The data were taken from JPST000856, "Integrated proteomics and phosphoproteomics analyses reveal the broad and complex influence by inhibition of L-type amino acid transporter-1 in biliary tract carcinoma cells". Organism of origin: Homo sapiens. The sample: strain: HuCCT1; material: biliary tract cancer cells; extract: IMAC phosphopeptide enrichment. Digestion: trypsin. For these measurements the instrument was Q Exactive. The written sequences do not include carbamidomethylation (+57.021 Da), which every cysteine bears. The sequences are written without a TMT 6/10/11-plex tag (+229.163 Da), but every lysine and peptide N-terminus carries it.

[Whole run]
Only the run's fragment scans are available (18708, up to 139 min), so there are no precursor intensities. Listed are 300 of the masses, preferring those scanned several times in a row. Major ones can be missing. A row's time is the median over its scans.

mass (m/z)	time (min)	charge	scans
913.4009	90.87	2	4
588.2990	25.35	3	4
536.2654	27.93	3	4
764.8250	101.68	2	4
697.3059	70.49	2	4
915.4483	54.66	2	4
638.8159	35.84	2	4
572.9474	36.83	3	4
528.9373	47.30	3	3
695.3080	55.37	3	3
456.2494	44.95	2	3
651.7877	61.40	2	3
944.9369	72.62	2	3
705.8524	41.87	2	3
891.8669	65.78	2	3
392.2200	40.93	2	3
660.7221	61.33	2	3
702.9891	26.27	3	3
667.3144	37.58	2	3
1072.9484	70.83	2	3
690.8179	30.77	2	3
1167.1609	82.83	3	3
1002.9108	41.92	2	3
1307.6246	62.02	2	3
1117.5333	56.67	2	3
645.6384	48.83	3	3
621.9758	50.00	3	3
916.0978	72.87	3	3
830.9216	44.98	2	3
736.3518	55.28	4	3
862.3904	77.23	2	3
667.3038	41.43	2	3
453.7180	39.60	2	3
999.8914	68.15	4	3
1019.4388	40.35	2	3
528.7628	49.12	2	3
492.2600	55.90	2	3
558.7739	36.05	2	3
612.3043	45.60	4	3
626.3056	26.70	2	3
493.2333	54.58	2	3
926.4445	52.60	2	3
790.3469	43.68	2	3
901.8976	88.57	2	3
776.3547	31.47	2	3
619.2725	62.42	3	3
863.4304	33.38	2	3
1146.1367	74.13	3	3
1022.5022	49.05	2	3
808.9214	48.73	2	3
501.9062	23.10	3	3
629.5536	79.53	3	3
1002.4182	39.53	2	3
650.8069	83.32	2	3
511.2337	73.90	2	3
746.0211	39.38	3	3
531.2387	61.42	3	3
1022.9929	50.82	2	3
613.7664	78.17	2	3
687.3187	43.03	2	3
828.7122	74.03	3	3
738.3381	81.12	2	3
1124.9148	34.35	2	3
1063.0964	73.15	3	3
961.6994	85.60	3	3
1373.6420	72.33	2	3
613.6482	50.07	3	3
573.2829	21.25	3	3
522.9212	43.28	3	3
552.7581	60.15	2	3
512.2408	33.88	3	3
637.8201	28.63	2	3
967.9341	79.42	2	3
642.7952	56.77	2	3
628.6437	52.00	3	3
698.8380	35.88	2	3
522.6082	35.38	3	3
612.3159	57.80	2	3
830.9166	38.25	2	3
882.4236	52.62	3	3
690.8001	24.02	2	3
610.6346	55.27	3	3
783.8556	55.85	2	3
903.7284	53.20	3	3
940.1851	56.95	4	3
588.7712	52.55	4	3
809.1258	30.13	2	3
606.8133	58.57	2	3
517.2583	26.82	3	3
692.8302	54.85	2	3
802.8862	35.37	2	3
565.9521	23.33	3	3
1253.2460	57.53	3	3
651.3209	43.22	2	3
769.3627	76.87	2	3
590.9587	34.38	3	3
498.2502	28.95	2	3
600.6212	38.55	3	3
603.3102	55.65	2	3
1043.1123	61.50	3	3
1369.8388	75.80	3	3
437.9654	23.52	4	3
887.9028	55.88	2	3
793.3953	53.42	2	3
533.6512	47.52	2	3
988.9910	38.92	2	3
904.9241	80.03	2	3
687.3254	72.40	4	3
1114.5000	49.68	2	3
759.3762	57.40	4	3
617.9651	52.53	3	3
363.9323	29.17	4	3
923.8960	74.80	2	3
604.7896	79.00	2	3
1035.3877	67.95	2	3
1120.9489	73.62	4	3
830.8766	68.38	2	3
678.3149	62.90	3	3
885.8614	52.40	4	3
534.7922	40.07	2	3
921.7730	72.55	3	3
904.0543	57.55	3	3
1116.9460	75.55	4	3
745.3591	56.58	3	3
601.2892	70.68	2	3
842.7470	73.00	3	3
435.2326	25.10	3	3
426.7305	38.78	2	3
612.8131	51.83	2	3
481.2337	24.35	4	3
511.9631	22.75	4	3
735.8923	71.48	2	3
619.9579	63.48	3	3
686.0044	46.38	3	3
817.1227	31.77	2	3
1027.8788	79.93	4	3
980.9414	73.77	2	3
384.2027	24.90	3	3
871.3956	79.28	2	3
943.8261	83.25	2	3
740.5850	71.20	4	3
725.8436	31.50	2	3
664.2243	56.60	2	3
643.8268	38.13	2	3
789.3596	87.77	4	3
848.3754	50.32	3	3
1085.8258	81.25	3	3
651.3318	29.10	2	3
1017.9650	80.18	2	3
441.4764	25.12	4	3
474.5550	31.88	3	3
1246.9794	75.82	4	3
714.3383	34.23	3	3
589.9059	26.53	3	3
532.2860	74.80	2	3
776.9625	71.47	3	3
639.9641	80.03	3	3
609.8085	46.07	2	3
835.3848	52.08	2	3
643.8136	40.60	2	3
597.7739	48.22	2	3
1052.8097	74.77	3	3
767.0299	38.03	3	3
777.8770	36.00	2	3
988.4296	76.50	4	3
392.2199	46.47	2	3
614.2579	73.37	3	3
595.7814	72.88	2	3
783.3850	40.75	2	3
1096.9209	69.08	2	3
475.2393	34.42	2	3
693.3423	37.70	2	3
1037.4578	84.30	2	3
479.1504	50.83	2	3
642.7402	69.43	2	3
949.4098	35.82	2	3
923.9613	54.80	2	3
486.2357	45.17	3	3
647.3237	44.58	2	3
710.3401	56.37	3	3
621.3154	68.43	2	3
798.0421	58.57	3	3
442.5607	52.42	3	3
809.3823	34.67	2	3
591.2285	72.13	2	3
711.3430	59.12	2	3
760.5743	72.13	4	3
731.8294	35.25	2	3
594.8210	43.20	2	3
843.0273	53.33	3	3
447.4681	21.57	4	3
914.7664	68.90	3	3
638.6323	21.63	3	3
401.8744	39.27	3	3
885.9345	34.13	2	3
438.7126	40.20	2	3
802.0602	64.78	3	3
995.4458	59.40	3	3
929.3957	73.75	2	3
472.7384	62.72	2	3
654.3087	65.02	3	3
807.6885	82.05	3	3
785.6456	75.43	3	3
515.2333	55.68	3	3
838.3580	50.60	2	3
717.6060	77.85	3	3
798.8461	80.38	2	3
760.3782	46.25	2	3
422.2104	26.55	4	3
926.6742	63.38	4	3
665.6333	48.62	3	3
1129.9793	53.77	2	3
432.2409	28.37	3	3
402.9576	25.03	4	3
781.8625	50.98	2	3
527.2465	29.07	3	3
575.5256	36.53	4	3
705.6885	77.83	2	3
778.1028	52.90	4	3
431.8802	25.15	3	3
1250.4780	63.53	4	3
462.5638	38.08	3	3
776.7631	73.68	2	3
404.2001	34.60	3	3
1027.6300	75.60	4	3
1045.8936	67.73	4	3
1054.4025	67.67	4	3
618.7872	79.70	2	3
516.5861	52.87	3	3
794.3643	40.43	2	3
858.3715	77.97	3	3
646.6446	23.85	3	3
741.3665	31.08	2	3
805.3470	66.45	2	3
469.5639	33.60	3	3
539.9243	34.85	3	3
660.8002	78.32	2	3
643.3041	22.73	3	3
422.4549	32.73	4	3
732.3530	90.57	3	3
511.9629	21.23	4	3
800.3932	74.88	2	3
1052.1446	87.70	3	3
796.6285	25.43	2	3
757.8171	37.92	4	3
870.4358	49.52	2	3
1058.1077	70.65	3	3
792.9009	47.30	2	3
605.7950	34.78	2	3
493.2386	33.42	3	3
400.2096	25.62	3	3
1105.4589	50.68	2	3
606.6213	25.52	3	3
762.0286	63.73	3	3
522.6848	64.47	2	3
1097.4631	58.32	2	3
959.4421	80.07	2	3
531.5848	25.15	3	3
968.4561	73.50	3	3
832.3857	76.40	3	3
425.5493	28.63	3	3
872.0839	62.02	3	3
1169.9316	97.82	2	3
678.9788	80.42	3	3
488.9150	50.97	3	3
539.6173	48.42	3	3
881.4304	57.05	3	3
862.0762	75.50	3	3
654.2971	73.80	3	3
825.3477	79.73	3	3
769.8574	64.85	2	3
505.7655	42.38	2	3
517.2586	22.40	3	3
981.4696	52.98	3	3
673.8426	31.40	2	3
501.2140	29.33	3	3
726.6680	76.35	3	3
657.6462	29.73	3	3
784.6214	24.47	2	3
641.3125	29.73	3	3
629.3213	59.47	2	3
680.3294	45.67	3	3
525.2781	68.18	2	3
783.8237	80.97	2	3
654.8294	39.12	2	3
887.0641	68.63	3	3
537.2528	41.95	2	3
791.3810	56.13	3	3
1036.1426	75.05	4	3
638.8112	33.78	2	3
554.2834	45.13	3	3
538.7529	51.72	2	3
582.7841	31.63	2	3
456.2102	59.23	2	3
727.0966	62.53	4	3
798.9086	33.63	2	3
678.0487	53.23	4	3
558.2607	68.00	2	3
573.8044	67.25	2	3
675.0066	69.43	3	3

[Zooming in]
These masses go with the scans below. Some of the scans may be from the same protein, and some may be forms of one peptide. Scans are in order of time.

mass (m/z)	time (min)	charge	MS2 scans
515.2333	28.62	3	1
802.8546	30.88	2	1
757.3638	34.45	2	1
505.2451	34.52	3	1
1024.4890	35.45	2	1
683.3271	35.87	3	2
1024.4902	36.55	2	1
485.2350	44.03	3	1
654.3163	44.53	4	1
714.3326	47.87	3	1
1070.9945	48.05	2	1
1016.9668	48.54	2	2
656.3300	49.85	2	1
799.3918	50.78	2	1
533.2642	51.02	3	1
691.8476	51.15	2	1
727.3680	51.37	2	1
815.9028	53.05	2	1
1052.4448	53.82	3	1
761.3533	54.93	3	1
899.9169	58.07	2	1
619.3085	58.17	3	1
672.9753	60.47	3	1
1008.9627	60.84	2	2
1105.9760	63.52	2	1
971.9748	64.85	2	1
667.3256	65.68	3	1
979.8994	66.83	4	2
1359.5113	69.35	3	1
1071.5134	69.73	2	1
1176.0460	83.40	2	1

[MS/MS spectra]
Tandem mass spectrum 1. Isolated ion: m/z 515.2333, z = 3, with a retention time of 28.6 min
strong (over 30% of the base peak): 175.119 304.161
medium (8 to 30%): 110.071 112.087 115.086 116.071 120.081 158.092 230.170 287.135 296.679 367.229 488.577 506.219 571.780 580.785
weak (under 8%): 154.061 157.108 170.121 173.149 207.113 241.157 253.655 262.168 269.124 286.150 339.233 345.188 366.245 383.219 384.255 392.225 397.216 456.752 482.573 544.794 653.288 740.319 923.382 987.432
Annotated peaks: imm H at 110.071 | imm R-NH3 at 112.087 | imm F at 120.081 | y1-H2O+ at 157.108 | y1-NH3+ at 158.092 | y1+ at 175.119 | whole tag at 230.170 | b2-NH3++ at 253.655 | b2++ at 262.168 | y2-H2O+ at 286.150 | y2-NH3+ at 287.135 | b3-H3PO4++ at 296.679 | y2+ at 304.161 | a1+ at 339.233 | b1+ at 367.229 | b5-H3PO4++ at 397.216 | prec-H3PO4+++ at 482.573 | y4+ at 506.219 | b8-H3PO4++ at 571.780 | y5+ at 653.288 | y6+ at 740.319 | y8-H3PO4+ at 923.382
Top hit: HRS(+79.97)NSFSDER, confident
Source protein: Neuroblast differentiation-associated protein AHNAK (AHNAK, Q09666)

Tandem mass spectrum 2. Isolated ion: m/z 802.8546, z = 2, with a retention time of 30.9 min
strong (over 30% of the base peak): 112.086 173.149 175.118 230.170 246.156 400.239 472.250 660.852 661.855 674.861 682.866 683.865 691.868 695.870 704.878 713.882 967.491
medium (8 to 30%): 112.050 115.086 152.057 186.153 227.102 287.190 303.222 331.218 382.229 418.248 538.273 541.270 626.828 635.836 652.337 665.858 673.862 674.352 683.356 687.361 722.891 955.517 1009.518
Annotated peaks: imm R-NH3 at 112.086 | y1+ at 175.118 | whole tag at 230.170 | y2+ at 246.156 | a1+ at 303.222 | b1+ at 331.218 | b2-H3PO4+ at 400.239 | y4+ at 472.250 | y5-H3PO4+ at 541.270 | y10-H3PO4+ at 1009.518
Top hit: TS(+79.97)PGGRTS(+79.97)PEAR, leaning; alternatively TSPGGRT(+79.97)S(+79.97)PEAR, doubtful
Too few site-determining ions to place the modification firmly.
Source protein: Protein bicaudal D homolog 2 (BICD2, Q8TD16)

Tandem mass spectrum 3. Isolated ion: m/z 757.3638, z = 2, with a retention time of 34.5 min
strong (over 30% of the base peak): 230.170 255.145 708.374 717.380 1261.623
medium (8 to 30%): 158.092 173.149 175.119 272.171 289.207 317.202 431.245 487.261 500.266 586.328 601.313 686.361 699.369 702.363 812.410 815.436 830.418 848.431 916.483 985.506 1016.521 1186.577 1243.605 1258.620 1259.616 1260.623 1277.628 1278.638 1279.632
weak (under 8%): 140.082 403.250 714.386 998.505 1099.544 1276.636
Annotated peaks: y1-NH3+ at 158.092 | y1+ at 175.119 | whole tag at 230.170 | y2-NH3+ at 255.145 | y2+ at 272.171 | a1+ at 289.207 | b1+ at 317.202 | a2+ at 403.250 | b2+ at 431.245 | y4+ at 487.261 | b3-H3PO4+ at 500.266 | y5+ at 586.328 | b4-H3PO4+ at 601.313 | b5-H3PO4+ at 702.363 | prec-H3PO4++ at 708.374 | y6+ at 714.386 | y7+ at 815.436 | b6-H3PO4+ at 830.418 | y8+ at 916.483 | y9-H3PO4+ at 985.506 | b8-H3PO4+ at 1016.521 | y10-H3PO4+ at 1099.544
Top hit: SNS(+79.97)TTQVSQPR, confident
Source protein: Centrosomal protein of 131 kDa (CEP131, Q9UPN4)

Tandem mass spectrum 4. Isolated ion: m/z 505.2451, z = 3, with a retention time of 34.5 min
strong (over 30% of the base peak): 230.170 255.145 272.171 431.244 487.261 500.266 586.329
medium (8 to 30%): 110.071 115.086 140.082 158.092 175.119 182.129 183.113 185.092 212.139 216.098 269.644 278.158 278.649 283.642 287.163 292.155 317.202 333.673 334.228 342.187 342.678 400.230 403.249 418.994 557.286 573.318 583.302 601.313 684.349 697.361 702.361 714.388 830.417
Same neutral mass as scan 3, in a different charge state and at about the same time. Shared peaks include scan 3's b1+, b2+, y1+, y2+, y4+, y5+ and y6+.
Annotated peaks: y1-NH3+ at 158.092 | y1+ at 175.119 | int SQ at 216.098 | whole tag at 230.170 | y2-NH3+ at 255.145 | y2+ at 272.171 | b1+ at 317.202 | y3+ at 400.230 | a2+ at 403.249 | b2+ at 431.244 | y4+ at 487.261 | b3-H3PO4+ at 500.266 | y5+ at 586.329 | b4-H3PO4+ at 601.313 | y6-NH3+ at 697.361 | b5-H3PO4+ at 702.361 | y6+ at 714.388 | b6-H3PO4+ at 830.417
Top hit: SNS(+79.97)TTQVSQPR, leaning; alternatively SNST(+79.97)TQVSQPR, doubtful; alternatively SNSTT(+79.97)QVSQPR, doubtful
Too few site-determining ions to place the modification firmly.
Source protein: Centrosomal protein of 131 kDa (CEP131, Q9UPN4)

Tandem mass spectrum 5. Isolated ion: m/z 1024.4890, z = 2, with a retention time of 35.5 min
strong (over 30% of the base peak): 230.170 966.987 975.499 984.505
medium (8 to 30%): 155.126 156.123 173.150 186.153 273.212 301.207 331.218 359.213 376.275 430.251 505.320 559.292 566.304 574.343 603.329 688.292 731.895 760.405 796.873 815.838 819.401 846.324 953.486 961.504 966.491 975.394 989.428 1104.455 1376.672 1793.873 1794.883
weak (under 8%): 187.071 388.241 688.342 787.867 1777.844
Annotated peaks: whole tag at 230.170 | a1+ at 273.212 | b1+ at 301.207 | y1+ at 376.275 | b2+ at 388.241 | y2+ at 505.320 | y8-H3PO4++ at 566.304 | y3-H3PO4+ at 574.343 | b4+ at 603.329 | y5-H3PO4+ at 760.405 | b13-H3PO4++ at 787.867 | b6+ at 819.401 | prec-H3PO4++ at 975.499 | b11+ at 1376.672
Top hit: ASTNSETNRGES(+79.97)EK, confident
Source protein: Myelin basic protein (MBP, P02686)

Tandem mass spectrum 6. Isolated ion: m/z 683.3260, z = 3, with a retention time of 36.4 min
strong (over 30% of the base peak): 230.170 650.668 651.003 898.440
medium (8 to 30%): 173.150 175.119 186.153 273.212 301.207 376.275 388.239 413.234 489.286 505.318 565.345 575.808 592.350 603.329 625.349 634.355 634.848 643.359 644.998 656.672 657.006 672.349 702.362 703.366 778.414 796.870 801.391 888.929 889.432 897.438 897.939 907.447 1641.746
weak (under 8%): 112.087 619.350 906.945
The same neutral mass as scan 5, in a different charge state. A modification may sit on another residue here, which would move the fragments between the two sites. Recurring here: scan 5's b1+, b2+, b4+, y1+ and y2+.
Annotated peaks: imm R-NH3 at 112.087 | whole tag at 230.170 | a1+ at 273.212 | b1+ at 301.207 | y1+ at 376.275 | b2+ at 388.239 | b3+ at 489.286 | y2+ at 505.318 | y3+ at 592.350 | b4+ at 603.329 | prec-H3PO4+++ at 650.668 | prec-H3PO4+++ isotope at 651.003 | b5-H3PO4+ at 672.349 | y5+ at 778.414 | b6-H3PO4+ at 801.391
Top hit: ASTNS(+79.97)ETNRGESEK, leaning; alternatively ASTNSET(+79.97)NRGESEK, doubtful
Too few site-determining ions to place the modification firmly.
Source protein: Myelin basic protein (MBP, P02686)

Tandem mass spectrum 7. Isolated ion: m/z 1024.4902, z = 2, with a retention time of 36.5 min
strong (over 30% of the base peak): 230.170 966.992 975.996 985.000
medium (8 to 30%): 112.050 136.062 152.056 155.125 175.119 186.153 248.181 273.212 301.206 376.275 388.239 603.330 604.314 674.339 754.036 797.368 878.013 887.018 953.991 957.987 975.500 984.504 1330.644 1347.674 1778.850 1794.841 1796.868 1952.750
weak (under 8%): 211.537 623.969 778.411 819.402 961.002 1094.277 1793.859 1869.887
The same precursor as scan 5. A modification may sit on another residue here, which would move the fragments between the two sites. Recurring here: scan 5's b1+, b2+, b4+, b6+ and y1+.
Annotated peaks: whole tag at 230.170 | a1+ at 273.212 | b1+ at 301.206 | y1+ at 376.275 | b2+ at 388.239 | b4+ at 603.330 | y10-H3PO4++ at 674.339 | y5+ at 778.411 | b6+ at 819.402 | prec-H3PO4++ at 975.500 | y10-H3PO4+ at 1347.674
Top hit: ASTNSET(+79.97)NRGESEK, leaning; alternatively ASTNS(+79.97)ETNRGESEK, doubtful; alternatively ASTNSETNRGES(+79.97)EK, doubtful
Too few site-determining ions to place the modification firmly.
Source protein: Myelin basic protein (MBP, P02686)

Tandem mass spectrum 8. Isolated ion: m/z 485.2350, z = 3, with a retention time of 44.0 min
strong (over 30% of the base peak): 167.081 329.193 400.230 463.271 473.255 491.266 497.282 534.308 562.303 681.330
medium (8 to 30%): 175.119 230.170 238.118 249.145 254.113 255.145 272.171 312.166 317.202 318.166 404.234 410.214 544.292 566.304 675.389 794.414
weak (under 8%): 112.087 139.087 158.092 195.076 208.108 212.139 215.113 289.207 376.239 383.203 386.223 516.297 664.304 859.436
Annotated peaks: imm R-NH3 at 112.087 | y1-NH3+ at 158.092 | y1+ at 175.119 | whole tag at 230.170 | y5++ at 249.145 | y2-NH3+ at 255.145 | y2+ at 272.171 | a1+ at 289.207 | y3-NH3+ at 312.166 | b1+ at 317.202 | y3+ at 329.193 | a2+ at 376.239 | y4-NH3+ at 383.203 | b2-H2O+ at 386.223 | y4+ at 400.230 | b2+ at 404.234 | a3+ at 463.271 | b3-H2O+ at 473.255 | b3+ at 491.266 | y5+ at 497.282 | a4+ at 534.308 | b4-H2O+ at 544.292 | b4+ at 562.303 | y6-H3PO4+ at 566.304 | b5+ at 675.389 | y7-H3PO4+ at 681.330 | y8-H3PO4+ at 794.414 | b7-H3PO4+ at 859.436
Top hit: SSSALDS(+79.97)PAGPR, confident
Source protein: Centrosomal protein of 131 kDa (CEP131, Q9UPN4)

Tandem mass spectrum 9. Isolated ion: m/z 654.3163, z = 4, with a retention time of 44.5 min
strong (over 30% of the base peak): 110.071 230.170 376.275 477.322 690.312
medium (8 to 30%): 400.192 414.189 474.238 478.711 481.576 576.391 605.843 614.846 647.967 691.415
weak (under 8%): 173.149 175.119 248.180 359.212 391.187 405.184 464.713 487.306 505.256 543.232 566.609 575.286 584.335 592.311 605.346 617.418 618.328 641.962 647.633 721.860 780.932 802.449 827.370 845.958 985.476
Annotated peaks: imm H at 110.071 | whole tag at 230.170 | b1+ at 359.212 | y1+ at 376.275 | b5-H2O++ at 405.184 | b5++ at 414.189 | b2+ at 474.238 | y2+ at 477.322 | b6++ at 478.711 | b8+++ at 481.576 | int EK at 487.306 | b9+++ at 505.256 | b7++ at 543.232 | b3+ at 575.286 | y3+ at 576.391 | b4+ at 690.312 | y4+ at 691.415 | b8++ at 721.860 | y10-H3PO4++ at 780.932 | y5-H2O+ at 802.449 | b5+ at 827.370
Top hit: EDTDHEEKAS(+79.97)NEDVTK, confident
Source protein: PC4 and SFRS1-interacting protein (PSIP1, O75475)

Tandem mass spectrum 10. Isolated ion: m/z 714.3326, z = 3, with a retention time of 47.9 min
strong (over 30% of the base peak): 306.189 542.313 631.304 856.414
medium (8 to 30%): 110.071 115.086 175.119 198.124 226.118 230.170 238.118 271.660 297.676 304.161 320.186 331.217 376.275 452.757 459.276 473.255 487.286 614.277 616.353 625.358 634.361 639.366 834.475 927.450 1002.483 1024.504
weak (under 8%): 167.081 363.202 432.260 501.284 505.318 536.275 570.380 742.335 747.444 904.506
Annotated peaks: imm H at 110.071 | whole tag at 230.170 | y1+ at 376.275 | b3+ at 473.255 | y2+ at 505.318 | y3-H2O+ at 616.353 | y3+ at 634.361 | y4+ at 747.444 | y5+ at 834.475
Top hit: AGDTS(+79.97)DQEGHSLEEK, tentative; alternatively AGDT(+79.97)SDQEGHSLEEK, tentative
Too few site-determining ions to place the modification firmly.
Source protein: ETS-related transcription factor Elf-4 (ELF4, Q99607)

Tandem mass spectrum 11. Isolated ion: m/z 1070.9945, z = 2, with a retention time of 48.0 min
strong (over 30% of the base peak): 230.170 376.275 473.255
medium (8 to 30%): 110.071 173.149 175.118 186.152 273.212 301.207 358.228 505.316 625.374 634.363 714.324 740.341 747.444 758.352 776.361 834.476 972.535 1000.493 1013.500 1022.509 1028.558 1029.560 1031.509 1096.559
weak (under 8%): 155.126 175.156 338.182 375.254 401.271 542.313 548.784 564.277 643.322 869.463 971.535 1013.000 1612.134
Annotated peaks: imm H at 110.071 | whole tag at 230.170 | a1+ at 273.212 | b1+ at 301.207 | int HSL at 338.182 | b2+ at 358.228 | y1+ at 376.275 | b3+ at 473.255 | y2+ at 505.316 | y3+ at 634.363 | y4+ at 747.444 | b6-H3PO4+ at 758.352 | y5+ at 834.476 | y6+ at 971.535 | y7+ at 1028.558 | y7+ isotope at 1029.560
Top hit: AGDTS(+79.97)DQEGHSLEEK, leaning; alternatively AGDT(+79.97)SDQEGHSLEEK, doubtful
Too few site-determining ions to place the modification firmly.
Source protein: ETS-related transcription factor Elf-4 (ELF4, Q99607)

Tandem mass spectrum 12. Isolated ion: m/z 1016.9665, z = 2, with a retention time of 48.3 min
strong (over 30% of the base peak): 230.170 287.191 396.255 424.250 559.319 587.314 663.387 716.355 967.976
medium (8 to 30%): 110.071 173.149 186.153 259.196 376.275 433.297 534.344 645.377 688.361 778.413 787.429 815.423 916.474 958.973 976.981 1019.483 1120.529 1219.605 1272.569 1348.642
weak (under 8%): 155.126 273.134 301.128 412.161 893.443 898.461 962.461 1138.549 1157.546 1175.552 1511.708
Annotated peaks: imm H at 110.071 | whole tag at 230.170 | a1+ at 259.196 | int HY-CO at 273.134 | b1+ at 287.191 | int HY at 301.128 | y1+ at 376.275 | a2+ at 396.255 | b2+ at 424.250 | y2+ at 433.297 | y3+ at 534.344 | a3+ at 559.319 | b3+ at 587.314 | y4-H2O+ at 645.377 | y4+ at 663.387 | a4+ at 688.361 | b4+ at 716.355 | y5+ at 778.413 | a5+ at 787.429 | b5+ at 815.423 | y6+ at 893.443 | b6-H2O+ at 898.461 | b6+ at 916.474 | y7-H3PO4+ at 962.461 | prec-H3PO4++ at 967.976 | y8-H3PO4+ at 1019.483 | y9-H3PO4+ at 1120.529 | b9-H3PO4+ at 1157.546 | y10-H3PO4+ at 1219.605 | b10-H3PO4+ at 1272.569 | y11-H3PO4+ at 1348.642 | y12-H3PO4+ at 1511.708
Top hit: GHYEVTGS(+79.97)DDETGK, confident
Source protein: Neuroblast differentiation-associated protein AHNAK (AHNAK, Q09666)

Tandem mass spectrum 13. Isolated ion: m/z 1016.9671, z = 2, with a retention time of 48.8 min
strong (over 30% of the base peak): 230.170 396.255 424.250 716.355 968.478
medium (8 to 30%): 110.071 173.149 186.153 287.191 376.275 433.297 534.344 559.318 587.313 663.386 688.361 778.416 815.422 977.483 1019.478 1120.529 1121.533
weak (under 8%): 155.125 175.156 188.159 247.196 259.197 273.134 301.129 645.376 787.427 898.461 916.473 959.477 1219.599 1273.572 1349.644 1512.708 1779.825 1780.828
The same precursor as scan 12. Recurring here: scan 12's b4+, b5+, b6+, y1+, y2+, y3+, y4+ and y5+.
Annotated peaks: imm H at 110.071 | whole tag at 230.170 | a1+ at 259.197 | int HY-CO at 273.134 | b1+ at 287.191 | int HY at 301.129 | y1+ at 376.275 | a2+ at 396.255 | b2+ at 424.250 | y2+ at 433.297 | y3+ at 534.344 | a3+ at 559.318 | b3+ at 587.313 | y4-H2O+ at 645.376 | y4+ at 663.386 | a4+ at 688.361 | b4+ at 716.355 | y5+ at 778.416 | a5+ at 787.427 | b5+ at 815.422 | b6-H2O+ at 898.461 | b6+ at 916.473 | y8-H3PO4+ at 1019.478 | y9-H3PO4+ at 1120.529 | y9-H3PO4+ isotope at 1121.533 | y10-H3PO4+ at 1219.599
Top hit: GHYEVTGS(+79.97)DDETGK, confident
Source protein: Neuroblast differentiation-associated protein AHNAK (AHNAK, Q09666)

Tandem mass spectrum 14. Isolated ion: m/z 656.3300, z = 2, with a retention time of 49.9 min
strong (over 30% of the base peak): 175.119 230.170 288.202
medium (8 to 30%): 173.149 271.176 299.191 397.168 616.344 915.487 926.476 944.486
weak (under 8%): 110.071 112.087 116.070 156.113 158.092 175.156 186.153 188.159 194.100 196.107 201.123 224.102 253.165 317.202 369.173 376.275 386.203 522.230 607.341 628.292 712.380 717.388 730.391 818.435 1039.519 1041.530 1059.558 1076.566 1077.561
Annotated peaks: imm R-NH3 at 112.087 | y1-NH3+ at 158.092 | y1+ at 175.119 | whole tag at 230.170 | y2-NH3+ at 271.176 | y2+ at 288.202 | a1+ at 369.173 | y3-NH3+ at 386.203 | b1+ at 397.168 | prec-H3PO4++ at 607.341 | b6-H3PO4+ at 712.380 | y7+ at 717.388 | y8+ at 818.435 | y9+ at 915.487 | b8-H3PO4+ at 926.476
Top hit: S(+79.97)PTGSAVDIR, confident
Source protein: Neuroblast differentiation-associated protein AHNAK (AHNAK, Q09666)

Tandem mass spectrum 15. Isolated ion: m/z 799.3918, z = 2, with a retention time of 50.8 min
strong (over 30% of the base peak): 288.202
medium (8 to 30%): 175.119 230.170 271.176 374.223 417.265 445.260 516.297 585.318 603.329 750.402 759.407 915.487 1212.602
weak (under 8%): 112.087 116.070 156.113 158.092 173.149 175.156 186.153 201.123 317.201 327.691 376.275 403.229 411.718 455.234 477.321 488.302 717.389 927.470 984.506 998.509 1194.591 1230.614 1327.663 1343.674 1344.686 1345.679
Compared with scan 14, the neutral mass is about 286.12 Da heavier. The peaks in common include scan 14's y1+, y2+, y7+ and y9+.
Annotated peaks: imm R-NH3 at 112.087 | y1-NH3+ at 158.092 | y1+ at 175.119 | whole tag at 230.170 | y2-NH3+ at 271.176 | y2+ at 288.202 | b1+ at 317.201 | b2+ at 374.223 | y3+ at 403.229 | a3+ at 417.265 | b3+ at 445.260 | a4+ at 488.302 | b4+ at 516.297 | b5-H3PO4+ at 585.318 | y7+ at 717.389 | prec-H3PO4++ at 750.402 | y9+ at 915.487 | b9-H3PO4+ at 927.470 | y10-H3PO4+ at 984.506 | b10-H3PO4+ at 998.509 | b12-H3PO4+ at 1212.602
Top hit: SGAAS(+79.97)PTGSAVDIR, fairly confident
Source protein: Neuroblast differentiation-associated protein AHNAK (AHNAK, Q09666)

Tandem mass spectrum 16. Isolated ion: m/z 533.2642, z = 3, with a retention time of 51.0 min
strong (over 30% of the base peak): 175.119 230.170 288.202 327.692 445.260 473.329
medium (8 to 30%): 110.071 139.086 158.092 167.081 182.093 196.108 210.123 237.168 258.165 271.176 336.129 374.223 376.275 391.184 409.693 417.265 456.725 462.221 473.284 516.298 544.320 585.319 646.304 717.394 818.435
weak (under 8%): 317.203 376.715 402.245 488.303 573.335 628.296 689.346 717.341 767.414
The same neutral mass as scan 15, in a different charge state and at about the same time. The peaks in common include scan 15's b1+, b2+, b3+, b4+, y1+, y2+ and y7+.
Annotated peaks: y1-NH3+ at 158.092 | y1+ at 175.119 | whole tag at 230.170 | y2-NH3+ at 271.176 | y2+ at 288.202 | b1+ at 317.203 | b2+ at 374.223 | a3+ at 417.265 | b3+ at 445.260 | a4+ at 488.303 | b4+ at 516.298 | y5+ at 573.335 | b5-H3PO4+ at 585.319 | y7+ at 717.394 | y8+ at 818.435
Top hit: SGAAS(+79.97)PTGSAVDIR, confident
Source protein: Neuroblast differentiation-associated protein AHNAK (AHNAK, Q09666)

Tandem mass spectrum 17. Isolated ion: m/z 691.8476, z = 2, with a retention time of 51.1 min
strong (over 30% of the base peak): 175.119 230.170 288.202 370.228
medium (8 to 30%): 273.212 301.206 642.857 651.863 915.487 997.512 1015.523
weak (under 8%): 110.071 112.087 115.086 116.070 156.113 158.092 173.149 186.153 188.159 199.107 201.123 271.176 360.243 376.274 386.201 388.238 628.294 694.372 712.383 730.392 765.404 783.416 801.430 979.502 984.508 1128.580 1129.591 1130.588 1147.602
Against scan 14, the neutral mass is about 71.04 Da heavier. Shared peaks include scan 14's y1+, y2+ and y9+.
Annotated peaks: imm R-NH3 at 112.087 | y1-NH3+ at 158.092 | y1+ at 175.119 | int PT at 199.107 | whole tag at 230.170 | y2-NH3+ at 271.176 | a1+ at 273.212 | y2+ at 288.202 | b1+ at 301.206 | b2-H3PO4+ at 370.228 | y3-NH3+ at 386.201 | prec-H3PO4++ at 642.857 | b6-H3PO4+ at 712.383 | b7-H3PO4+ at 783.416 | y9+ at 915.487 | y10-H3PO4+ at 984.508 | b9-H3PO4+ at 997.512
Top hit: AS(+79.97)PTGSAVDIR, fairly confident; alternatively ASPTGS(+79.97)AVDIR, doubtful; alternatively ASPT(+79.97)GSAVDIR, doubtful
Too few site-determining ions to place the modification firmly.
Source protein: Neuroblast differentiation-associated protein AHNAK (AHNAK, Q09666)

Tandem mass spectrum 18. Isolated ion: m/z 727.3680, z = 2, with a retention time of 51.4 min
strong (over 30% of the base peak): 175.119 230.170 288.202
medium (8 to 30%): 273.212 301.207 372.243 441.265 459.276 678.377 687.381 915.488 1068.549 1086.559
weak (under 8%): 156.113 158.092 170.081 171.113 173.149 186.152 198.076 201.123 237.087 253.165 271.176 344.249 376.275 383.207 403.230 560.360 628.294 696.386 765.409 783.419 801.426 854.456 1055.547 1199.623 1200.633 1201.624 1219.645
Compared with scan 17, the neutral mass is about 71.04 Da heavier. The peaks in common include scan 17's b1+, y1+, y2+ and y9+.
Annotated peaks: y1-NH3+ at 158.092 | int AV at 171.113 | y1+ at 175.119 | whole tag at 230.170 | y2-NH3+ at 271.176 | a1+ at 273.212 | y2+ at 288.202 | b1+ at 301.207 | a2+ at 344.249 | b2+ at 372.243 | y3+ at 403.230 | b3-H3PO4+ at 441.265 | prec-H3PO4++ at 678.377 | b6-H3PO4+ at 696.386 | b7-H3PO4+ at 783.419 | b8-H3PO4+ at 854.456 | y9+ at 915.488 | y11-H3PO4+ at 1055.547 | b10-H3PO4+ at 1068.549
Top hit: AAS(+79.97)PTGSAVDIR, fairly confident
Source protein: Neuroblast differentiation-associated protein AHNAK (AHNAK, Q09666)

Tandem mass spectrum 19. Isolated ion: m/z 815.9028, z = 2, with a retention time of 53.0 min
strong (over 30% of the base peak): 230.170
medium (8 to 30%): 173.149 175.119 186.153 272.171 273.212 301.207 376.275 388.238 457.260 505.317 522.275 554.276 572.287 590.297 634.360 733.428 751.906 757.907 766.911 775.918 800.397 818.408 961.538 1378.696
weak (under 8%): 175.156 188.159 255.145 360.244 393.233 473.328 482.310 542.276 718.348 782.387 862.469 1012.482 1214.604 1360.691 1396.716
Annotated peaks: whole tag at 230.170 | a1+ at 273.212 | b1+ at 301.207 | a2+ at 360.244 | y1+ at 376.275 | b2+ at 388.238 | b3-H3PO4+ at 457.260 | y2+ at 505.317 | b4-H3PO4+ at 572.287 | y3+ at 634.360 | y4+ at 733.428 | prec-H3PO4++ at 766.911 | b6-H3PO4+ at 800.397 | y5+ at 862.469 | y6+ at 961.538
Top hit: ASS(+79.97)DVEVEEK, confident
Source protein: PC4 and SFRS1-interacting protein (PSIP1, O75475)

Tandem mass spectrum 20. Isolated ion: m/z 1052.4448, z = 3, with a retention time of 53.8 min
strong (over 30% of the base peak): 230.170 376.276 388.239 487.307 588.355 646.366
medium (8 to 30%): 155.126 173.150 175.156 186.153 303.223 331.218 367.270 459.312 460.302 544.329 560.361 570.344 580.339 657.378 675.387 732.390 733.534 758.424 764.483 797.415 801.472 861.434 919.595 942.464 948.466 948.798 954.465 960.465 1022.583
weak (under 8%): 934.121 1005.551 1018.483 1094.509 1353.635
Annotated peaks: whole tag at 230.170 | a1+ at 303.223 | b1+ at 331.218 | y2++ at 367.270 | y1+ at 376.276 | b2+ at 388.239 | a3+ at 459.312 | y4++ at 460.302 | b3+ at 487.307 | int GEK at 544.329 | a4+ at 560.361 | b4-H2O+ at 570.344 | y6-NH3++ at 580.339 | b4+ at 588.355 | y7++ at 646.366 | b5-H2O+ at 657.378 | b5+ at 675.387 | y9++ at 732.390 | y2+ at 733.534 | b6-H3PO4+ at 758.424 | y11++ at 861.434 | y4+ at 919.595 | y13-H3PO4++ at 960.465
Top hit: TGVTST(+79.97)S(+79.97)DS(+79.97)EEEGDDQEGEKK, fairly confident
Source protein: PC4 and SFRS1-interacting protein (PSIP1, O75475)

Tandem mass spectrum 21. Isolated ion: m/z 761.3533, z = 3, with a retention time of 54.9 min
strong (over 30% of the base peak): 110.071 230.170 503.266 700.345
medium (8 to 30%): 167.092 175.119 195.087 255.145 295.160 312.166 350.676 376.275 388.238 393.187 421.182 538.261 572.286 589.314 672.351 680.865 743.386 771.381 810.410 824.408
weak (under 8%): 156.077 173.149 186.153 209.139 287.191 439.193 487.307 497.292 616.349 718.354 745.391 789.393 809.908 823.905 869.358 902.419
Annotated peaks: imm H at 110.071 | int GH-CO at 167.092 | int GH at 195.087 | whole tag at 230.170 | y2+ at 255.145 | b1+ at 287.191 | y3+ at 312.166 | b2+ at 388.238 | int PEGH at 421.182 | int EK at 487.307 | b3+ at 503.266 | y5+ at 538.261 | b4-H3PO4+ at 572.286 | int EEK at 616.349 | b5-H3PO4+ at 700.345 | int EEEK at 745.391 | b6-H3PO4+ at 771.381 | b11-H3PO4++ at 823.905 | b11-H3PO4++ isotope at 824.408 | b6+ at 869.358 | b7-H3PO4+ at 902.419
Top hit: GTDS(+79.97)QAMEEEKPEGHV, confident
Source protein: Peptidyl-prolyl cis-trans isomerase FKBP5 (FKBP5, Q13451)

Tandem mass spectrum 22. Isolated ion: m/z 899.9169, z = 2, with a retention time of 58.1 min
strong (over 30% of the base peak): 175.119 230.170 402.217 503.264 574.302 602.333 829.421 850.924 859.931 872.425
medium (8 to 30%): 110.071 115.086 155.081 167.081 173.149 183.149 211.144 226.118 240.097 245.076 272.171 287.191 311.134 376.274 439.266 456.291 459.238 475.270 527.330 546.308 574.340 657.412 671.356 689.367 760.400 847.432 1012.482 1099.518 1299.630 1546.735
Annotated peaks: y1+ at 175.119 | int PL-CO at 183.149 | int PL at 211.144 | whole tag at 230.170 | b1+ at 287.191 | b2+ at 402.217 | y4-NH3+ at 439.266 | y4+ at 456.291 | a3+ at 475.270 | b3+ at 503.264 | y5+ at 527.330 | a4+ at 574.340 | b4+ at 602.333 | b5-H2O+ at 671.356 | b5+ at 689.367 | b6+ at 760.400 | b7-H2O+ at 829.421 | b7+ at 847.432
Top hit: GDTVSASPCS(+79.97)APLAR via the M+1 peak, leaning; alternatively GDTVSAS(+79.97)PCSAPLAR via the M+1 peak, doubtful
Too few site-determining ions to place the modification firmly.
Source protein: Superkiller complex protein 2 (SKIC2, Q15477)

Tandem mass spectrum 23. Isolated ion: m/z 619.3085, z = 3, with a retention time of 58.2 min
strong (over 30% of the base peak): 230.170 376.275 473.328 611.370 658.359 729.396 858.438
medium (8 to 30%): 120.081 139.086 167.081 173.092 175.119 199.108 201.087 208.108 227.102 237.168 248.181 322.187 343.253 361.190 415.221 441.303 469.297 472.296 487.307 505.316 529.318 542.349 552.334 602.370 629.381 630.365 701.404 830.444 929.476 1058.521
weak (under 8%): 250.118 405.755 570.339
Annotated peaks: int EA-CO at 173.092 | int EA at 201.087 | whole tag at 230.170 | y2++ at 237.168 | b1+ at 343.253 | y1+ at 376.275 | b2+ at 472.296 | y2+ at 473.328 | b3+ at 529.318 | y3-H3PO4+ at 542.349 | y4-H3PO4+ at 629.381 | a4+ at 630.365 | b4+ at 658.359 | a5+ at 701.404 | b5+ at 729.396 | a6+ at 830.444 | b6+ at 858.438 | b7+ at 929.476 | b8+ at 1058.521
Top hit: LEGEAEAEASS(+79.97)PK, fairly confident; alternatively LEGEAEAEAS(+79.97)SPK, doubtful
Too few site-determining ions to place the modification firmly.
Source protein: Neuroblast differentiation-associated protein AHNAK (AHNAK, Q09666)

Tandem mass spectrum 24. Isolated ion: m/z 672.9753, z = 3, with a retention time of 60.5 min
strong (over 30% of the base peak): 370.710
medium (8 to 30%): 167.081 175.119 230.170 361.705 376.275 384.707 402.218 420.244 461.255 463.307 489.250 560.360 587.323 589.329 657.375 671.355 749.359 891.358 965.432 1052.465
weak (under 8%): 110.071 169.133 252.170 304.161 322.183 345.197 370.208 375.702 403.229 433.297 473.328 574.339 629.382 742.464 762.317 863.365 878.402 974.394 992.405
Annotated peaks: y1+ at 175.119 | whole tag at 230.170 | y2+ at 304.161 | b1+ at 345.197 | b2+ at 402.218 | y3+ at 403.229 | a3+ at 461.255 | b3+ at 489.250 | y5+ at 589.329 | b5-H3PO4+ at 671.355 | y6+ at 749.359 | y7+ at 878.402 | y8+ at 965.432 | y9+ at 1052.465
Top hit: DGSIS(+79.97)PVSSECSVVER, confident
Source protein: Zinc finger and BTB domain-containing protein 44 (ZBTB44, Q8NCP5)

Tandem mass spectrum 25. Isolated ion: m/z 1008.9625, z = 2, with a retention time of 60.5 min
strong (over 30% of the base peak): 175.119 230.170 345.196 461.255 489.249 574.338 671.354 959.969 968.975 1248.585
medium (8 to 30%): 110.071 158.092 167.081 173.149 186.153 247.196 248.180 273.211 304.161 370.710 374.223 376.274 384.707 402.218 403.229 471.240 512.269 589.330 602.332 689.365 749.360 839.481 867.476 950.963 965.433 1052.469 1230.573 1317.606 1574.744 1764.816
Same neutral mass as scan 24, at another charge and at about the same time. Recurring here: that scan's b2+, b3+, y1+, y2+, y3+, y5+, y6+ and y8+.
Annotated peaks: y1-NH3+ at 158.092 | y1+ at 175.119 | whole tag at 230.170 | y2+ at 304.161 | b1+ at 345.196 | a2+ at 374.223 | b2+ at 402.218 | y3+ at 403.229 | a3+ at 461.255 | b3-H2O+ at 471.240 | b3+ at 489.249 | a4+ at 574.338 | y5+ at 589.330 | b4+ at 602.332 | b5-H3PO4+ at 671.354 | y6+ at 749.360 | b7-H3PO4+ at 867.476 | prec-H3PO4++ at 959.969 | y8+ at 965.433 | y11-H2O+ at 1230.573 | y11+ at 1248.585 | y12-H3PO4+ at 1317.606 | y15-H3PO4+ at 1574.744
Top hit: DGSIS(+79.97)PVSSECSVVER, confident
Source protein: Zinc finger and BTB domain-containing protein 44 (ZBTB44, Q8NCP5)

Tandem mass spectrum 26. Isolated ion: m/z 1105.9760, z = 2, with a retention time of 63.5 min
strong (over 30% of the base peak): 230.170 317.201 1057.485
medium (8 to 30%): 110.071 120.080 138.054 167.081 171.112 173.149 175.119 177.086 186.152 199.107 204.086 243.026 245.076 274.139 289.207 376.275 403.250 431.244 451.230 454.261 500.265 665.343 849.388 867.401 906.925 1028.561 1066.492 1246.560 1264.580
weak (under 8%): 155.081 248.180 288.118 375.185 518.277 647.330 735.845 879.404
Annotated peaks: imm F at 120.080 | int GP at 155.081 | int TP-CO at 171.112 | y2+ at 177.086 | int TP at 199.107 | whole tag at 230.170 | int DE at 245.076 | y3+ at 274.139 | a1+ at 289.207 | b1+ at 317.201 | y4+ at 375.185 | a2+ at 403.250 | b2+ at 431.244 | b3-H2O+ at 500.265 | b3+ at 518.277 | b4-H2O+ at 647.330 | b4+ at 665.343 | b6-H2O+ at 849.388 | b6+ at 867.401 | y12-H3PO4+ at 1246.560
Top hit: SNSFSDEREFS(+79.97)GPSTPTG, doubtful; alternatively SNSFSDEREFSGPS(+79.97)TPTG, doubtful; alternatively SNSFSDEREFSGPST(+79.97)PTG, doubtful
Too few site-determining ions to place the modification firmly.
Source protein: Neuroblast differentiation-associated protein AHNAK (AHNAK, Q09666)

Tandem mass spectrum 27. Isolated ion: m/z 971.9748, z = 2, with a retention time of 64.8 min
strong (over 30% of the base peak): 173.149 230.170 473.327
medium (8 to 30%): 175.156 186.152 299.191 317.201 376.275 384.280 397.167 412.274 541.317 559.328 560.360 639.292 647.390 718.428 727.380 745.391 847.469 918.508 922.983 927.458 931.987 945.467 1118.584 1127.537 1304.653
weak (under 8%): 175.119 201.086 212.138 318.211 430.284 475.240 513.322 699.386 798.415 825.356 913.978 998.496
Annotated peaks: int EA at 201.086 | whole tag at 230.170 | y1+ at 376.275 | b1+ at 397.167 | b2-H3PO4+ at 412.274 | y2+ at 473.327 | b3-H3PO4+ at 541.317 | y3+ at 560.360 | b3+ at 639.292 | y4+ at 647.390 | y5+ at 718.428 | b5-H3PO4+ at 727.380 | b6-H3PO4+ at 798.415 | b5+ at 825.356 | y6+ at 847.469 | y7+ at 918.508 | prec-H3PO4++ at 922.983 | b7-H3PO4+ at 927.458 | b8-H3PO4+ at 998.496 | y9+ at 1118.584 | b9-H3PO4+ at 1127.537 | y11+ at 1304.653
Top hit: S(+79.97)LEGEAEAEASSPK, confident
Source protein: Neuroblast differentiation-associated protein AHNAK (AHNAK, Q09666)

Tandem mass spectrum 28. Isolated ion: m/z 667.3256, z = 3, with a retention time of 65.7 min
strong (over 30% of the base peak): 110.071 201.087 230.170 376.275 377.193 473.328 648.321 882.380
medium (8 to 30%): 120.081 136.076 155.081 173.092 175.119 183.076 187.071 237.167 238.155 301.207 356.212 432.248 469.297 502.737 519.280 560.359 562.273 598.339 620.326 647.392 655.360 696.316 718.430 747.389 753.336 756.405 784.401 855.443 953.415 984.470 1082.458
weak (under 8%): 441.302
Relative to scan 27, this peptide measures about 57.02 Da heavier. The peaks in common include scan 27's y1+, y2+, y3+, y4+ and y5+. Moved by the same mass: that scan's b3+ to 696.316 (b4+ here), b5+ to 882.380 (b6+ here).
Annotated peaks: int EA-CO at 173.092 | int EA-H2O at 183.076 | int EG at 187.071 | int EA at 201.087 | whole tag at 230.170 | y2++ at 237.167 | b2-H3PO4+ at 356.212 | y1+ at 376.275 | b3-H3PO4+ at 469.297 | y2+ at 473.328 | y3+ at 560.359 | b4-H3PO4+ at 598.339 | y4+ at 647.392 | b5-H3PO4+ at 655.360 | b4+ at 696.316 | y5+ at 718.430 | b5+ at 753.336 | b6-H3PO4+ at 784.401 | b7-H3PO4+ at 855.443 | b6+ at 882.380 | b7+ at 953.415 | b8+ at 1082.458
Top hit: GS(+79.97)LEGEAEAEASSPK, confident
Source protein: Neuroblast differentiation-associated protein AHNAK (AHNAK, Q09666)

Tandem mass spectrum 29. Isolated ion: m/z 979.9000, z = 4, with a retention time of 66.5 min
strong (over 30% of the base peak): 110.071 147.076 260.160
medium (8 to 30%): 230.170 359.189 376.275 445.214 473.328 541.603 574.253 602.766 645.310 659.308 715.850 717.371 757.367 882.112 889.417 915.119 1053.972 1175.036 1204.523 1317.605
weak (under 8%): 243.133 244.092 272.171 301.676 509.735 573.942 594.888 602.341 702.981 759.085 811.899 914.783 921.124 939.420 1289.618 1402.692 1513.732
Annotated peaks: imm H at 110.071 | y1+ at 147.076 | whole tag at 230.170 | y2-NH3+ at 243.133 | int QD at 244.092 | y2+ at 260.160 | b3++ at 301.676 | b4++ at 359.189 | b6++ at 445.214 | b7++ at 509.735 | b8++ at 574.253 | b3+ at 602.341 | b9++ at 602.766 | b10++ at 659.308 | b11++ at 715.850 | b4+ at 717.371 | b5-NH3+ at 757.367 | b6+ at 889.417 | b9+ at 1204.523 | a10+ at 1289.618 | b10+ at 1317.605 | b12-H3PO4+ at 1513.732
Top hit: TRDDGDEEGLLT(+79.97)HS(+79.97)EEELEHSQDTDADDGALQ, doubtful; alternatively TRDDGDEEGLLT(+79.97)HSEEELEHS(+79.97)QDTDADDGALQ, doubtful; alternatively TRDDGDEEGLLT(+79.97)HSEEELEHSQDT(+79.97)DADDGALQ, doubtful
Too few site-determining ions to place the modification firmly.
Source protein: RNA-binding protein Raly (RALY, Q9UKM9), if the peptide is right

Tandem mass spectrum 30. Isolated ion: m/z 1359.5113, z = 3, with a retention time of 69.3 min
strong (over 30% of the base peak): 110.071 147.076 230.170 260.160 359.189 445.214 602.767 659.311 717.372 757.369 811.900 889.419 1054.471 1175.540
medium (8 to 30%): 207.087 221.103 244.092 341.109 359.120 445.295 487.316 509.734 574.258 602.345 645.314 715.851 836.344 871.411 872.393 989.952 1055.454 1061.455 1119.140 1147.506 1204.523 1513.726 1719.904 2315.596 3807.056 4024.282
Annotated peaks: imm H at 110.071 | y1+ at 147.076 | whole tag at 230.170 | int QD at 244.092 | y2+ at 260.160 | int ADDG at 359.120 | b4++ at 359.189 | b6++ at 445.214 | b2+ at 487.316 | b7++ at 509.734 | b8++ at 574.258 | b3+ at 602.345 | b9++ at 602.767 | b10++ at 659.311 | b11++ at 715.851 | b4+ at 717.372 | b5-NH3+ at 757.369 | b6-H2O+ at 871.411 | b6-NH3+ at 872.393 | b6+ at 889.419 | b8+ at 1147.506 | b9+ at 1204.523 | b12-H3PO4+ at 1513.726
Top hit: TRDDGDEEGLLT(+79.97)HS(+79.97)EEELEHS(+79.97)QDT(+79.97)DADDGALQ, fairly confident
Source protein: RNA-binding protein Raly (RALY, Q9UKM9)

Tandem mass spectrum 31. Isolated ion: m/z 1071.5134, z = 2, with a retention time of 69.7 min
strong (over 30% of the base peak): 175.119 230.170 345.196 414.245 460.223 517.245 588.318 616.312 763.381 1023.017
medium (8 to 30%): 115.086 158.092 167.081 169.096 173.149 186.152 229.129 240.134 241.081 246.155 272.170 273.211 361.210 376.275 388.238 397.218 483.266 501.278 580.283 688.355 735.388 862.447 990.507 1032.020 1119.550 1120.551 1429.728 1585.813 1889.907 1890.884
Annotated peaks: y1-NH3+ at 158.092 | int PA at 169.096 | y1+ at 175.119 | y2-NH3+ at 229.129 | whole tag at 230.170 | int PAA at 240.134 | y2+ at 246.155 | b1+ at 345.196 | y4-NH3+ at 397.218 | y4+ at 414.245 | b2+ at 460.223 | y5-H3PO4+ at 483.266 | b3+ at 517.245 | a4+ at 588.318 | b4+ at 616.312 | a5+ at 735.388 | b5+ at 763.381 | b6+ at 862.447 | b7+ at 990.507 | b8+ at 1119.550 | b8+ isotope at 1120.551
Top hit: DDGVFVQEVTQNS(+79.97)PAAR, tentative; alternatively DDGVFVQEVT(+79.97)QNSPAAR, doubtful
Too few site-determining ions to place the modification firmly.
Source protein: Neuroblast differentiation-associated protein AHNAK (AHNAK, Q09666)

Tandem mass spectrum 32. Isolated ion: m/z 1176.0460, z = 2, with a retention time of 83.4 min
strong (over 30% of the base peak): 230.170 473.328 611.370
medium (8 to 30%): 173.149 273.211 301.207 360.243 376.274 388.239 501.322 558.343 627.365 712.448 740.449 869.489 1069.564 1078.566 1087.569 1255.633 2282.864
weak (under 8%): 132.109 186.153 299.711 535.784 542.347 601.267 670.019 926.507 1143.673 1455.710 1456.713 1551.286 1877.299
Annotated peaks: whole tag at 230.170 | a1+ at 273.211 | b1+ at 301.207 | a2+ at 360.243 | y1+ at 376.274 | b2+ at 388.239 | y2+ at 473.328 | b3+ at 501.322 | y3-H3PO4+ at 542.347 | b4+ at 558.343 | b5-H3PO4+ at 627.365 | b6-H3PO4+ at 740.449 | b7-H3PO4+ at 869.489 | b8-H3PO4+ at 926.507 | b11-H3PO4+ at 1255.633 | b13-H3PO4+ at 1455.710 | b13-H3PO4+ isotope at 1456.713
Top hit: ASLGS(+79.97)LEGEAEAEASS(+79.97)PK, fairly confident
Source protein: Neuroblast differentiation-associated protein AHNAK (AHNAK, Q09666)

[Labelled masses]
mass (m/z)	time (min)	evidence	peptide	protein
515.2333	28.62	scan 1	HRS(+79.97)NSFSDER	AHNAK
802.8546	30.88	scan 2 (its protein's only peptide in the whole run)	TS(+79.97)PGGRTS(+79.97)PEAR (site uncertain)	BICD2 (rests on one peptide)
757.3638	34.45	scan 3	SNS(+79.97)TTQVSQPR	CEP131
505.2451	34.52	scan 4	SNS(+79.97)TTQVSQPR (site uncertain)	CEP131
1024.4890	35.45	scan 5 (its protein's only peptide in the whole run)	ASTNSETNRGES(+79.97)EK	MBP (rests on one peptide)
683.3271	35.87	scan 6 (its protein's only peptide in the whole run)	ASTNS(+79.97)ETNRGESEK (site uncertain)	MBP (rests on one peptide)
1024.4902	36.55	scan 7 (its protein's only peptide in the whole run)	ASTNSET(+79.97)NRGESEK (site uncertain)	MBP (rests on one peptide)
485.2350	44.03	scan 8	SSSALDS(+79.97)PAGPR	CEP131
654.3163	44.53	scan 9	EDTDHEEKAS(+79.97)NEDVTK	PSIP1
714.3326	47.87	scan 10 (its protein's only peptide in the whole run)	AGDTS(+79.97)DQEGHSLEEK (site uncertain)	ELF4 (rests on one peptide)
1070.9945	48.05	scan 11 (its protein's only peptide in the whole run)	AGDTS(+79.97)DQEGHSLEEK (site uncertain)	ELF4 (rests on one peptide)
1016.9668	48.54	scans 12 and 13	GHYEVTGS(+79.97)DDETGK	AHNAK
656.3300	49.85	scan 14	S(+79.97)PTGSAVDIR	AHNAK
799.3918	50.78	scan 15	SGAAS(+79.97)PTGSAVDIR	AHNAK
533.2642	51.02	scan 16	SGAAS(+79.97)PTGSAVDIR	AHNAK
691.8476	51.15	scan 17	AS(+79.97)PTGSAVDIR (site uncertain)	AHNAK
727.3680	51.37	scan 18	AAS(+79.97)PTGSAVDIR	AHNAK
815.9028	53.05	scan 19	ASS(+79.97)DVEVEEK	PSIP1
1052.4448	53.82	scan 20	TGVTST(+79.97)S(+79.97)DS(+79.97)EEEGDDQEGEKK	PSIP1
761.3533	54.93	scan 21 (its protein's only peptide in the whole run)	GTDS(+79.97)QAMEEEKPEGHV	FKBP5 (rests on one peptide)
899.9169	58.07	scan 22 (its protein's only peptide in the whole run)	GDTVSASPCS(+79.97)APLAR via the M+1 peak (site uncertain)	SKIC2 (rests on one peptide)
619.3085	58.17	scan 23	LEGEAEAEASS(+79.97)PK (site uncertain)	AHNAK
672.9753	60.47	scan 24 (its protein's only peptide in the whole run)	DGSIS(+79.97)PVSSECSVVER	ZBTB44 (rests on one peptide)
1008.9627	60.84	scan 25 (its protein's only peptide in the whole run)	DGSIS(+79.97)PVSSECSVVER	ZBTB44 (rests on one peptide)
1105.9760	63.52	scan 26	SNSFSDEREFS(+79.97)GPSTPTG (site uncertain)	AHNAK
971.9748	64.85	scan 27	S(+79.97)LEGEAEAEASSPK	AHNAK
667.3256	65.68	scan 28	GS(+79.97)LEGEAEAEASSPK	AHNAK
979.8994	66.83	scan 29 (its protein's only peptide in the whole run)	TRDDGDEEGLLT(+79.97)HS(+79.97)EEELEHSQDTDADDGALQ (only a guess)	RALY, if the peptide is right (rests on one peptide)
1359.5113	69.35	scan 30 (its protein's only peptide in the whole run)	TRDDGDEEGLLT(+79.97)HS(+79.97)EEELEHS(+79.97)QDT(+79.97)DADDGALQ	RALY (rests on one peptide)
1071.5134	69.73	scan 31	DDGVFVQEVTQNS(+79.97)PAAR (site uncertain)	AHNAK
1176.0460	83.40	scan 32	ASLGS(+79.97)LEGEAEAEASS(+79.97)PK	AHNAK

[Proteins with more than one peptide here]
- Scans 1, 12, 13, 14, 15, 16, 17, 18, 23, 26, 27, 28, 31 and 32: 12 peptides of Neuroblast differentiation-associated protein AHNAK (AHNAK, Q09666). These scans cover residues 29-45, 212-225, 5748-5765, 5778-5797 and 5834-5847 of its 5890 residues.
- Scans 3, 4 and 8: 2 peptides of Centrosomal protein of 131 kDa (CEP131, Q9UPN4). These scans cover residues 76-86 and 144-155 of its 1083 residues.
- Scans 9, 19 and 20: 3 peptides of PC4 and SFRS1-interacting protein (PSIP1, O75475). These scans cover residues 104-113, 120-135 and 267-287 of its 530 residues.